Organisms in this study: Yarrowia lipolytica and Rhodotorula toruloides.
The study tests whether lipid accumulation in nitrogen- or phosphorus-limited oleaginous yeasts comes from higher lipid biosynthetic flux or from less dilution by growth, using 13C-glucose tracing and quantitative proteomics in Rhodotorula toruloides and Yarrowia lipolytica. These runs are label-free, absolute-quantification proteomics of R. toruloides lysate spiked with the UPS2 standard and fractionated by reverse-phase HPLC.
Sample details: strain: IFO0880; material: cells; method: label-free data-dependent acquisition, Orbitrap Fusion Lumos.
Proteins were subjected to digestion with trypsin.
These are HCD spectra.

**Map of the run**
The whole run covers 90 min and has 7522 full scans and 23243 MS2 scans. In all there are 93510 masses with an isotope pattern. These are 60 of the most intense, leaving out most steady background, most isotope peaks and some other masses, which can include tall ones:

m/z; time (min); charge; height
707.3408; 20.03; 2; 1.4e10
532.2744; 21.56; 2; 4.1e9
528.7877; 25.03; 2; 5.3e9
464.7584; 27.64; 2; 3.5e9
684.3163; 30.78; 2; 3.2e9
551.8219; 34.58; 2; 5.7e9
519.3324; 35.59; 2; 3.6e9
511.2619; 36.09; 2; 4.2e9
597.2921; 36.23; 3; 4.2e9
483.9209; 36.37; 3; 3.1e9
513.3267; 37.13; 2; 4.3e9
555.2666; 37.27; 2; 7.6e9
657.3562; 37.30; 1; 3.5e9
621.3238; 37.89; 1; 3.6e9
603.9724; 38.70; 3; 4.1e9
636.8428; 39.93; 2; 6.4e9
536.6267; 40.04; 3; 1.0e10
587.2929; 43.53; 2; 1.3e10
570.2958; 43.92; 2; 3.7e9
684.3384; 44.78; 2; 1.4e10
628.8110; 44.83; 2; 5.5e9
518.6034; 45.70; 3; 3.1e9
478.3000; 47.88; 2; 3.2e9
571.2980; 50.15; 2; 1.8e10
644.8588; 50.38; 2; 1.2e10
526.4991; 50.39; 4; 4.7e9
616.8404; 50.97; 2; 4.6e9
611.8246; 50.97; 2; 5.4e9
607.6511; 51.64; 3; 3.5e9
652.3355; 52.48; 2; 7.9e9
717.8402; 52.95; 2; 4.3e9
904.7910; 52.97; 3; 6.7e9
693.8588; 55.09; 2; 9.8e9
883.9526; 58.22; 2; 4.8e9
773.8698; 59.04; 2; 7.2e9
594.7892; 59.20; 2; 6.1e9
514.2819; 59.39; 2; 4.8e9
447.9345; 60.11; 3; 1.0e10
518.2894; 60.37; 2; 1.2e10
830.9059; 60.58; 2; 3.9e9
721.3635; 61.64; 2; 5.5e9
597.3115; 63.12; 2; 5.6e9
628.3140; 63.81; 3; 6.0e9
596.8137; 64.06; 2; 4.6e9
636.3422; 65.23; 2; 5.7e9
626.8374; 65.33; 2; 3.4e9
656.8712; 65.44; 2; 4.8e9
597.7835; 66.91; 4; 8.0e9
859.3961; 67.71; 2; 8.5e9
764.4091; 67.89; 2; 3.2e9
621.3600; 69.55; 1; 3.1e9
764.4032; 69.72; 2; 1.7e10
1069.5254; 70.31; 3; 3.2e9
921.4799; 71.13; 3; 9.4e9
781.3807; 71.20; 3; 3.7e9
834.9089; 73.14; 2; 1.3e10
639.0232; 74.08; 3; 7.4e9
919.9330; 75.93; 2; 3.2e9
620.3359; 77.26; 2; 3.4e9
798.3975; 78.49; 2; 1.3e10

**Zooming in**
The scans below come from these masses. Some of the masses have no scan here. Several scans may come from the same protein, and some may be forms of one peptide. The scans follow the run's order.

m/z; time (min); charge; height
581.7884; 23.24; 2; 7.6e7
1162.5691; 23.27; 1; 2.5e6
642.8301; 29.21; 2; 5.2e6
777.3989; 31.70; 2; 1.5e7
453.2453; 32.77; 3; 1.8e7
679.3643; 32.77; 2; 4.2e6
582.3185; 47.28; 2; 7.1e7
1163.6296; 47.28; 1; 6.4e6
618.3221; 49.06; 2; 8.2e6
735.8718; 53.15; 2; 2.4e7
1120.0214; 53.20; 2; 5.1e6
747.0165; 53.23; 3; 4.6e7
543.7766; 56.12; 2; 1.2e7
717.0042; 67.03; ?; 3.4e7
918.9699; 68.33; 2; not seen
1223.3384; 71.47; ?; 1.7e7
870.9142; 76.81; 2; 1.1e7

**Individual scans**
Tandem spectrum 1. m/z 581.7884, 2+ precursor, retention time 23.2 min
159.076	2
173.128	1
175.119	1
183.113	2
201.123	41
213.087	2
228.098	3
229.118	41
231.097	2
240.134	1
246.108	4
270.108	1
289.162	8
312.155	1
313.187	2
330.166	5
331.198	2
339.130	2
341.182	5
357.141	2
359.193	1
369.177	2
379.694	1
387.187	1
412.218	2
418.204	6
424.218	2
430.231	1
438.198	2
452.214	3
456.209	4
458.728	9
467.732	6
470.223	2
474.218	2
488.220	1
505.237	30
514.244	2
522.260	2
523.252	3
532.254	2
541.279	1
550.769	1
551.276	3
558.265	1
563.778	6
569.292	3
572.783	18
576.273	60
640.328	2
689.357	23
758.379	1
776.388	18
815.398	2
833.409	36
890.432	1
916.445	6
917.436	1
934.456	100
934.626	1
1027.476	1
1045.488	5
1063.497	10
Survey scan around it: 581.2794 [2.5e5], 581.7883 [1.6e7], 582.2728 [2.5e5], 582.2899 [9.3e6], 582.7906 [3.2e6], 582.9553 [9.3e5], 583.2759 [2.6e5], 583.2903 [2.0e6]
Marked peaks: y1 +R 175.119, y3 +GG 289.162, y4 +E 418.204, y5 +S 505.237, y6 +A 576.273, y7 +I 689.357, y8 +S 776.388, y9 +G 833.409, y10 +T 934.456, y10^2 467.732, y11 +E 1063.497, y11^2 532.254, b2 +VE 229.118, b3 +T 330.166, b4 +G 387.187, b5 +S 474.218, y6-H2O 558.265, y8-H2O 758.379, y8-H2O^2 379.694, y9-H2O 815.398, y10-H2O 916.445, y10-NH3 917.436, y10-H2O^2 458.728, y11-H2O 1045.488, y11-H2O^2 523.252, b3-H2O 312.155, b4-H2O 369.177, b5-H2O 456.209, b6-H2O 569.292, b7-H2O 640.328, a2 201.123, a4 359.193, p-H2O^2 572.783, internal TG 159.076, internal ET-H2O 213.087, internal TGS-H2O 228.098, internal ET 231.097, internal TGS 246.108
Sequences that fit: {"VETGSIASEGGR": "very high"}
Source protein: FGENESH: predicted gene_7.283 protein (FGENESH: predicted gene_7.283, A0A0K3CHE9)

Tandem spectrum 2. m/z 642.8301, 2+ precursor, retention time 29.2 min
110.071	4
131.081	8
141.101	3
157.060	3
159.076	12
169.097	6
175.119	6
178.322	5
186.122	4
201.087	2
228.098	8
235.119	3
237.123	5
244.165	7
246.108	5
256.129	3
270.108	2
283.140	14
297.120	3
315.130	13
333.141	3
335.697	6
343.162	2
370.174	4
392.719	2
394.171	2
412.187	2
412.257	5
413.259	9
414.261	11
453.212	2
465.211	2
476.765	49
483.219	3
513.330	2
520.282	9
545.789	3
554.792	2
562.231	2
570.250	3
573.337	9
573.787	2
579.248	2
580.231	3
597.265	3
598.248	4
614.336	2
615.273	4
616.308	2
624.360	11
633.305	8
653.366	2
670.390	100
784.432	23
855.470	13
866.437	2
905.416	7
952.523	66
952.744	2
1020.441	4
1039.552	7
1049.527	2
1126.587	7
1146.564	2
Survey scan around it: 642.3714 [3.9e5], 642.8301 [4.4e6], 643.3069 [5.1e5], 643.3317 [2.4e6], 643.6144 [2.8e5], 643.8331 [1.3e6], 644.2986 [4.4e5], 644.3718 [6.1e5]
Marked peaks: y1 +R 175.119, y5 573.337, y6 +P 670.390, y6^2 335.697, y7 +N 784.432, y7^2 392.719, y8 +A 855.470, y9 +P 952.523, y9^2 476.765, y10 +S 1039.552, y10^2 520.282, y11 +S 1126.587, b2 +SA 159.076, b3 +S 246.108, b4 +S 333.141, b7 +PAN 615.273, y6-NH3 653.366, y11-H2O^2 554.792, b3-H2O 228.098, b4-H2O 315.130, b5-H2O 412.187, b6-H2O 483.219, b7-H2O 597.265, b7-NH3 598.248, a2 131.081, internal PA-CO 141.101, internal PA 169.097, internal SPA 256.129, internal PAN 283.140, internal ASSP 343.162, internal SPAN 370.174
Sequences that fit: {"SASSPANPPSTLR": "very high"}
Source protein: FGENESH: predicted gene_7.283 protein (FGENESH: predicted gene_7.283, A0A0K3CHE9)

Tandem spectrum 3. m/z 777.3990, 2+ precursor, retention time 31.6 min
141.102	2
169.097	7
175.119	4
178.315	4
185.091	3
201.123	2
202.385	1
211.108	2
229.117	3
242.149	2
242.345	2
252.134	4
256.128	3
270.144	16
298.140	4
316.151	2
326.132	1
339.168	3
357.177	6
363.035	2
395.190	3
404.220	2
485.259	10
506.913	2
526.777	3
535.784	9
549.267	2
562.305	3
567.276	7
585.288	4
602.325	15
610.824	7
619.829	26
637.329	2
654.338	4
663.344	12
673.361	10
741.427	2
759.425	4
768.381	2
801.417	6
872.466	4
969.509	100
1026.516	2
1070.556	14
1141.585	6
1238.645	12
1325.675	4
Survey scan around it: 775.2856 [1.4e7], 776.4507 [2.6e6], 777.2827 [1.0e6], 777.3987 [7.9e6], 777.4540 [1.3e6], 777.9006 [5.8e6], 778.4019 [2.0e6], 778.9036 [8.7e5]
Marked peaks: y1 +R 175.119, y4 +ATG 404.220, y6 +PT 602.325, y7 +A 673.361, y8 +Q 801.417, y9 +A 872.466, y10 +P 969.509, y10^2 485.259, y11 +T 1070.556, y11^2 535.784, y12 +A 1141.585, y13 +P 1238.645, y13^2 619.829, y14 +S 1325.675, y14^2 663.344, b2 +EV 229.117, b3 +S 316.151, b6 +PAT 585.288, y11-H2O^2 526.777, y13-H2O^2 610.824, y14-H2O^2 654.338, b2-H2O 211.108, b3-H2O 298.140, b4-H2O 395.190, b6-H2O 567.276, a2 201.123, p-H2O^2 768.381, internal PA-CO 141.102, internal PA 169.097, internal SP 185.091, internal PAT-H2O 252.134, internal SPA 256.128, internal PAT 270.144, internal SPAT 357.177
Sequences that fit: {"EVSPATPAQAPTATGR": "very high"}
Source protein: BY PROTMAP: gi|472588567|gb|EMS26039.1| BRCT domain containing protein [Rhodosporidium toruloides NP11] gi|647396356|emb|CDR38465.1| RHTO0S03e09802g1_1 [Rhodosporidium toruloides] (FGENESH: predicted gene_1.467, A0A0K3CBT7)

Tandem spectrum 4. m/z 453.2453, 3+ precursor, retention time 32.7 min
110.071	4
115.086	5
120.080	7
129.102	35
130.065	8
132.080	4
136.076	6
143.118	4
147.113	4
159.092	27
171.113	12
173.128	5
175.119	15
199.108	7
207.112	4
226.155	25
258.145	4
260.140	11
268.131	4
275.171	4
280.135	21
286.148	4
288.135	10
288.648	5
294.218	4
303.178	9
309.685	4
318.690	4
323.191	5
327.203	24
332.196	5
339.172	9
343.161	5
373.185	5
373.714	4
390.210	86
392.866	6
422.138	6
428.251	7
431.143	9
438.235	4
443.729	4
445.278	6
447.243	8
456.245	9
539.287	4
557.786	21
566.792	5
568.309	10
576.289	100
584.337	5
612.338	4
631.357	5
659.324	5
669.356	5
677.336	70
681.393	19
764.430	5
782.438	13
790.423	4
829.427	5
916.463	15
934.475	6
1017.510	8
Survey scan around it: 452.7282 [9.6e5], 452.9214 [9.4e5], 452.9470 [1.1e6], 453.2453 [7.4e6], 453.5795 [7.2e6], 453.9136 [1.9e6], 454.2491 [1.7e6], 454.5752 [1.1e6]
Marked peaks: y1 +R 175.119, y2 +Q 303.178, y3 +S 390.210, y4 +W 576.289, y4^2 288.648, y5 +T 677.336, y5^2 339.172, y6 +L 790.423, y8 +SG 934.475, y10^2 +PT 566.792, b2 +PK 226.155, b6 568.309, b7 +L 681.393, b8 +T 782.438, y2-NH3 286.148, y3-NH3 373.185, y4-NH3^2 280.135, y5-H2O 659.324, y7-H2O 829.427, y8-H2O 916.463, y9-H2O 1017.510, y10-H2O^2 557.786, b7-H2O^2 332.196, b8-H2O 764.430, p-H2O^3 447.243, internal GL-CO 143.118, internal GL 171.113, internal PT 199.108, internal SGL 258.145, internal TW-CO 260.140, internal TW 288.135, internal KPT 327.203, internal PTSG 343.161, internal PTSGL 456.245, imm. W 159.092
Sequences that fit: {"PKPTSGLTWSQR": "very high"}
Source protein: FGENESH: predicted gene_2.196 protein (FGENESH: predicted gene_2.196, A0A0K3CDA8)

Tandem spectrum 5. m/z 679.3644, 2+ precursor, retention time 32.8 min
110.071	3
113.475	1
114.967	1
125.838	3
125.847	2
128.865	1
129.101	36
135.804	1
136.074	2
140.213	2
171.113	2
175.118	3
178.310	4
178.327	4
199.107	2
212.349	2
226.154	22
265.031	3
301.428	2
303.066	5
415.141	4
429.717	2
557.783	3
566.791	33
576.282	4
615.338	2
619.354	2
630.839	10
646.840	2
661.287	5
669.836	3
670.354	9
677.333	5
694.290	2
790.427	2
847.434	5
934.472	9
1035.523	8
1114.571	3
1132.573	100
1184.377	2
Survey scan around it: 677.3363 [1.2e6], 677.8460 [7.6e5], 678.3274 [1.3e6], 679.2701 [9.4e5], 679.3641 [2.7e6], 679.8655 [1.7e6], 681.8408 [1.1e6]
The same neutral mass as scan 4, in a different charge state and at about the same time. Shared peaks include that scan's b2, y1, y4, y5, y6, y8 and y10^2.
Marked peaks: y1 +R 175.118, y4 +WSQ 576.282, y5 +T 677.333, y6 +L 790.427, y7 +G 847.434, y8 +S 934.472, y9 +T 1035.523, y10 +P 1132.573, y10^2 566.791, y11^2 +K 630.839, b2 +PK 226.154, y10-H2O 1114.571, y10-H2O^2 557.783, p-H2O^2 670.354, internal GL 171.113, internal PT 199.107
Sequences that fit: {"PKPTSGLTWSQR": "very high"}
Source protein: FGENESH: predicted gene_2.196 protein (FGENESH: predicted gene_2.196, A0A0K3CDA8)

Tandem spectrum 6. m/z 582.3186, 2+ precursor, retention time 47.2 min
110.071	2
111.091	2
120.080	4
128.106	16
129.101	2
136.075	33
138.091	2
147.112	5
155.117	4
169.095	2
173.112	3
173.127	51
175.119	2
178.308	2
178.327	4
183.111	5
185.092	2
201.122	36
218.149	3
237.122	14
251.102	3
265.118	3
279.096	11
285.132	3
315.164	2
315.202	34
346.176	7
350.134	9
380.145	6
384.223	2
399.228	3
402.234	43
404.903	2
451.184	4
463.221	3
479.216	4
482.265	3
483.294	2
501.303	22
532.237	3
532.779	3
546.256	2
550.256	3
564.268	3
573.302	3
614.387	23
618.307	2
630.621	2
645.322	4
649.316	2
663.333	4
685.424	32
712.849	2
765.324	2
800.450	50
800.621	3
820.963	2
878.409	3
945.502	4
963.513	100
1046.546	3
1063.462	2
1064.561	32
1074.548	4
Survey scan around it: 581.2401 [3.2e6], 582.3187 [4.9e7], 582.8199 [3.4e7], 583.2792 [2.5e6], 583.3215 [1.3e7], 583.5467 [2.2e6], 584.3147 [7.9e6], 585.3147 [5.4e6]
Marked peaks: y1 +K 147.112, y2 +A 218.149, y3 +P 315.202, y4 +S 402.234, y5 +V 501.303, y6 +L 614.387, y7 +A 685.424, y8 +D 800.450, y9 +Y 963.513, y9^2 482.265, y10 +T 1064.561, y10^2 532.779, b2 +VT 201.122, b4 +YD 479.216, b6 +AL 663.333, y1-H2O 129.101, y4-H2O 384.223, y5-H2O 483.294, y9-H2O 945.502, y10-H2O 1046.546, b2-H2O 183.111, b3-H2O 346.176, b5-H2O 532.237, b6-H2O 645.322, a2 173.127, internal PA 169.095, internal SP 185.092, internal TY-CO 237.122, internal YD-CO 251.102, internal TY 265.118, internal YD 279.096, internal YDA 350.134, internal TYD 380.145, internal TYDA 451.184, internal YDAL 463.221, imm. Y 136.075
Sequences that fit: {"VTYDALVSPAK": "very high"}
Source protein: Histone deacetylation protein Rxt3-domain containing protein (AAT19DRAFT_16766, A0A2T0A499)

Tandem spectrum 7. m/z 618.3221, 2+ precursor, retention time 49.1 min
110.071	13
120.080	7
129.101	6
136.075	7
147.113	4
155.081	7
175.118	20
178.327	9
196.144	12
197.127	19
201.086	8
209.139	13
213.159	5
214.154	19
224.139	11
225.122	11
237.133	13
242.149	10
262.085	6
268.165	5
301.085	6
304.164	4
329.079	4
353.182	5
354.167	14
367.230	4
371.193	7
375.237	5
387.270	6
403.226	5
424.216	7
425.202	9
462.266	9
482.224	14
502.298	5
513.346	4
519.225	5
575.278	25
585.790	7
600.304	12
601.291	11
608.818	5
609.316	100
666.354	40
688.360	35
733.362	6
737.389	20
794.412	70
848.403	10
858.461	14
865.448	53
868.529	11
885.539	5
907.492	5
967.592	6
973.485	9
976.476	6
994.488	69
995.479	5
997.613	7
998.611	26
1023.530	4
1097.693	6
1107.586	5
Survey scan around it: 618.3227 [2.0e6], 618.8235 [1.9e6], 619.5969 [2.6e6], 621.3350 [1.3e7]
Marked peaks: y1 +R 175.118, y3 +SL 375.237, y4 +S 462.266, y6 +GF 666.354, y7 +A 737.389, y8 +G 794.412, y9 +A 865.448, y10 +E 994.488, y11 +L 1107.586, b2 +QL 242.149, b3 +E 371.193, y10-H2O 976.476, b2-H2O 224.139, b2-NH3 225.122, b3-H2O 353.182, b3-NH3 354.167, b4-H2O 424.216, b4-NH3 425.202, b5-NH3 482.224, a2 214.154, p-H2O^2 609.316, internal EA 201.086, imm. F 120.080
Sequences that fit: {"QLEAGAGFSSLR": "very high"}
Source protein: Nucleolar protein 58 (AAT19DRAFT_9225, A0A2T0AJG6)

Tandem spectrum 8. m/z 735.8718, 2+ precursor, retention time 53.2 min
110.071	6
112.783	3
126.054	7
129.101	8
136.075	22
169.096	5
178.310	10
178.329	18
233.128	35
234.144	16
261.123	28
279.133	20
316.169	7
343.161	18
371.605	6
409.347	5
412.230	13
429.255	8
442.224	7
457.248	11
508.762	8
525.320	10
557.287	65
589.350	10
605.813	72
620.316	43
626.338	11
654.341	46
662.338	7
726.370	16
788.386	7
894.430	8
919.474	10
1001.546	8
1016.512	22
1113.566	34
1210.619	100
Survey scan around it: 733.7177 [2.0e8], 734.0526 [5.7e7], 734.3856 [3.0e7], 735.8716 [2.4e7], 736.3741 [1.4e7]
Marked peaks: y6 620.316, y10 1016.512, y10^2 508.762, y11 +P 1113.566, y11^2 557.287, y12 +P 1210.619, y12^2 605.813, y13^2 +P 654.341, b2 +YP 261.123, a2 233.128, internal PA 169.096, imm. Y 136.075
Sequences that fit: {"YPPPPALDPYGGAR": "high"}
Source protein: Histone deacetylation protein Rxt3-domain containing protein (AAT19DRAFT_16766, A0A2T0A499)

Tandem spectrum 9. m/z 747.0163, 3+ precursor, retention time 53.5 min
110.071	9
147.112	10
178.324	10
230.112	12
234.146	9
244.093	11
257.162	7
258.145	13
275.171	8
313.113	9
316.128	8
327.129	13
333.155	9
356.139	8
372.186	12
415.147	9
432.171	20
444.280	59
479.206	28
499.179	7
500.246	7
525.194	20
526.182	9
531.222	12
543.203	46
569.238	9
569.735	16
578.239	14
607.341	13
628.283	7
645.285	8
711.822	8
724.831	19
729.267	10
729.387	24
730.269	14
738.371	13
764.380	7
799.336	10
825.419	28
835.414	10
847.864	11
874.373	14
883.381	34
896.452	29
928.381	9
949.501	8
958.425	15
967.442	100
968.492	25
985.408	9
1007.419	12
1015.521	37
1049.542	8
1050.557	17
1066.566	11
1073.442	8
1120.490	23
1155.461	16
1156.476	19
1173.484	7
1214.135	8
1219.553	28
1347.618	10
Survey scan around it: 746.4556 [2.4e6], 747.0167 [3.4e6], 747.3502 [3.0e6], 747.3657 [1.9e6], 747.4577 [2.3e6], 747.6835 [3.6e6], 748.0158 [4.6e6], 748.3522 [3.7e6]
Marked peaks: y1 +K 147.112, y2 +S 234.146, y4 +PL 444.280, y5 +Y 607.341, y6 +M 738.371, y7 +S 825.419, y8 +A 896.452, y10 +VA 1066.566, b3 +SMH 356.139, b7 799.336, b8 +E 928.381, b9 +G 985.408, b11 +ST 1173.484, y10-NH3 1049.542, b11-H2O 1155.461, b11-NH3 1156.476, b11-H2O^2 578.239, internal AAS 230.112, imm. H 110.071
Sequences that fit: {"SMHTVNEEGSTVAASMYPLSK": "very high"}
Source protein: Uncharacterized protein (FGENESH: predicted gene_10.150, A0A0K3CL82)

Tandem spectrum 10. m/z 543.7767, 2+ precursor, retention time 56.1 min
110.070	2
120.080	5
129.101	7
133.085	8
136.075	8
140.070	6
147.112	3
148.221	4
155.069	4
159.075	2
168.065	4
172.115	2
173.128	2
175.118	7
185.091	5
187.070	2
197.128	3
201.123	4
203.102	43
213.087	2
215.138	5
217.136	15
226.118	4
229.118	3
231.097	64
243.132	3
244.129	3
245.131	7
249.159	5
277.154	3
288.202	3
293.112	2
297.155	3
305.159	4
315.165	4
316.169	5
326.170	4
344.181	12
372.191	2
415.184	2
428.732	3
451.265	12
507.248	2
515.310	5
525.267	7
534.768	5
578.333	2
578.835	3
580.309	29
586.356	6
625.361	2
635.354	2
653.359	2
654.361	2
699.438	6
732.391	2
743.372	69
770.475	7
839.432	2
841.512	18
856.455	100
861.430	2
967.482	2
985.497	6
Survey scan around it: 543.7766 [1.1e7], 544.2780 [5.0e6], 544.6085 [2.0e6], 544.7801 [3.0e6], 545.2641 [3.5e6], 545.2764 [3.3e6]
Marked peaks: y1 +R 175.118, y2 +L 288.202, y3 +Y 451.265, y4 +E 580.309, y5 +Y 743.372, y5^2 372.191, y6 +L 856.455, y6^2 428.732, y7 +E 985.497, b2 +TE 231.097, b3 +L 344.181, b4 +Y 507.248, y6-NH3 839.432, y7-H2O 967.482, b2-H2O 213.087, b3-H2O 326.170, a2 203.102, p-H2O^2 534.768, internal EL-CO 215.138, internal EL 243.132, internal LY-CO 249.159, internal LY 277.154, internal YE 293.112, imm. Y 136.075
Sequences that fit: {"TELYEYLR": "very high"}
Source protein: Nucleolar protein 58 (AAT19DRAFT_9225, A0A2T0AJG6)

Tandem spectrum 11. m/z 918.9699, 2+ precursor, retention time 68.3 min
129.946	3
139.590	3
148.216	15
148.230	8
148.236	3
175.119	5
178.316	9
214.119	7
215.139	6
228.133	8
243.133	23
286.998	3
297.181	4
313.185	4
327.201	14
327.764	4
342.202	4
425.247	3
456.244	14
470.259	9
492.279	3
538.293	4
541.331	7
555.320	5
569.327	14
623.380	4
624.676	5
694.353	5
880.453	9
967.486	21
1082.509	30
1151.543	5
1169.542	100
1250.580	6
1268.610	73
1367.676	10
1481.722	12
Marked peaks: y1 +R 175.119, y5 694.353, y7 +SV 880.453, y8 +S 967.486, y9 +D 1082.509, y10 +S 1169.542, y11 +V 1268.610, y12 +V 1367.676, y13 +N 1481.722, b2 +LE 243.133, b4 +IN 470.259, b5 +V 569.327, y10-H2O 1151.543, a2 215.139, a5 541.331, internal NV 214.119, internal IN 228.133, internal NVV 313.185, internal INV 327.201, internal EINV 456.244
Sequences that fit: {"LEINVVSDSSVNELYR": "very high"}
Source protein: Nucleolar protein 58 (AAT19DRAFT_9225, A0A2T0AJG6)

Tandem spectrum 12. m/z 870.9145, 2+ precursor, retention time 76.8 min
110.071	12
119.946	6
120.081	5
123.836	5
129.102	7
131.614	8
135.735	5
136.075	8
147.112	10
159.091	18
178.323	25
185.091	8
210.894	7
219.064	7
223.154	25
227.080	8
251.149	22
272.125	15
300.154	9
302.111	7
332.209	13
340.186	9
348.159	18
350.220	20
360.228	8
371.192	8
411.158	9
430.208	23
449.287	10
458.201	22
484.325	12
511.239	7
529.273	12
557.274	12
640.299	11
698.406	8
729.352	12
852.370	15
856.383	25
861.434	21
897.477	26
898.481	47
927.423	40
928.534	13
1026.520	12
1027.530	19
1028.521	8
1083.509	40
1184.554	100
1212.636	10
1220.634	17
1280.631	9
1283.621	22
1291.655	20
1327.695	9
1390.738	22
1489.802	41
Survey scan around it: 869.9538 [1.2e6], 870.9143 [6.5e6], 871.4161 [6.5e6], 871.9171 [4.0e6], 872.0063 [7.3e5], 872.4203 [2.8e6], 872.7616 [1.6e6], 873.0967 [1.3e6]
Marked peaks: none made
Sequences that fit: unknown

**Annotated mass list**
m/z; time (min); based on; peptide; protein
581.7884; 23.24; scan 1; VETGSIASEGGR; FGENESH: predicted gene_7.283 protein (A0A0K3CHE9)
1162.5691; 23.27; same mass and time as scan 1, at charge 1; VETGSIASEGGR; FGENESH: predicted gene_7.283 protein (A0A0K3CHE9)
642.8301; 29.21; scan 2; SASSPANPPSTLR; FGENESH: predicted gene_7.283 protein (A0A0K3CHE9)
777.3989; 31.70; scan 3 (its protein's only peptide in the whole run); EVSPATPAQAPTATGR; BY PROTMAP: gi|472588567|gb|EMS26039.1| BRCT domain containing protein [Rhodosporidium toruloides NP11] gi|647396356|emb|CDR38465.1| RHTO0S03e09802g1_1 [Rhodosporidium toruloides] (A0A0K3CBT7) (rests on one peptide)
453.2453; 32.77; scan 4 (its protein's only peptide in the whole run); PKPTSGLTWSQR; FGENESH: predicted gene_2.196 protein (A0A0K3CDA8) (rests on one peptide)
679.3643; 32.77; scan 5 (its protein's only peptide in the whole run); PKPTSGLTWSQR; FGENESH: predicted gene_2.196 protein (A0A0K3CDA8) (rests on one peptide)
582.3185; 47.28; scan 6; VTYDALVSPAK; Histone deacetylation protein Rxt3-domain containing protein (A0A2T0A499)
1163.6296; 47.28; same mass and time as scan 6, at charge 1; VTYDALVSPAK; Histone deacetylation protein Rxt3-domain containing protein (A0A2T0A499)
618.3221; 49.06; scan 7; QLEAGAGFSSLR; Nucleolar protein 58 (A0A2T0AJG6)
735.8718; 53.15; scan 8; YPPPPALDPYGGAR; Histone deacetylation protein Rxt3-domain containing protein (A0A2T0A499)
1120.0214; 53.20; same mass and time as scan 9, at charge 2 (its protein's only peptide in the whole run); SMHTVNEEGSTVAASMYPLSK; Uncharacterized protein (A0A0K3CL82) (rests on one peptide)
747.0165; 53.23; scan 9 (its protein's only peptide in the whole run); SMHTVNEEGSTVAASMYPLSK; Uncharacterized protein (A0A0K3CL82) (rests on one peptide)
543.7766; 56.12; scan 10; TELYEYLR; Nucleolar protein 58 (A0A2T0AJG6)
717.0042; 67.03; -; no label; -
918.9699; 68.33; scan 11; LEINVVSDSSVNELYR; Nucleolar protein 58 (A0A2T0AJG6)
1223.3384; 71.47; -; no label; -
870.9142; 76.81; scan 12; no label; -

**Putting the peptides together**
- Scans 1 and 2: 2 peptides of FGENESH: predicted gene_7.283 protein (FGENESH: predicted gene_7.283, A0A0K3CHE9). These scans cover residues 413-424 and 779-791 of its 821 residues.
- Scans 6 and 8: 2 peptides of Histone deacetylation protein Rxt3-domain containing protein (AAT19DRAFT_16766, A0A2T0A499). These scans cover residues 536-549 and 654-664 of its 1006 residues.
- Scans 7, 10 and 11: 3 peptides of Nucleolar protein 58 (AAT19DRAFT_9225, A0A2T0AJG6). These scans cover residues 111-126, 278-285 and 412-423 of its 553 residues.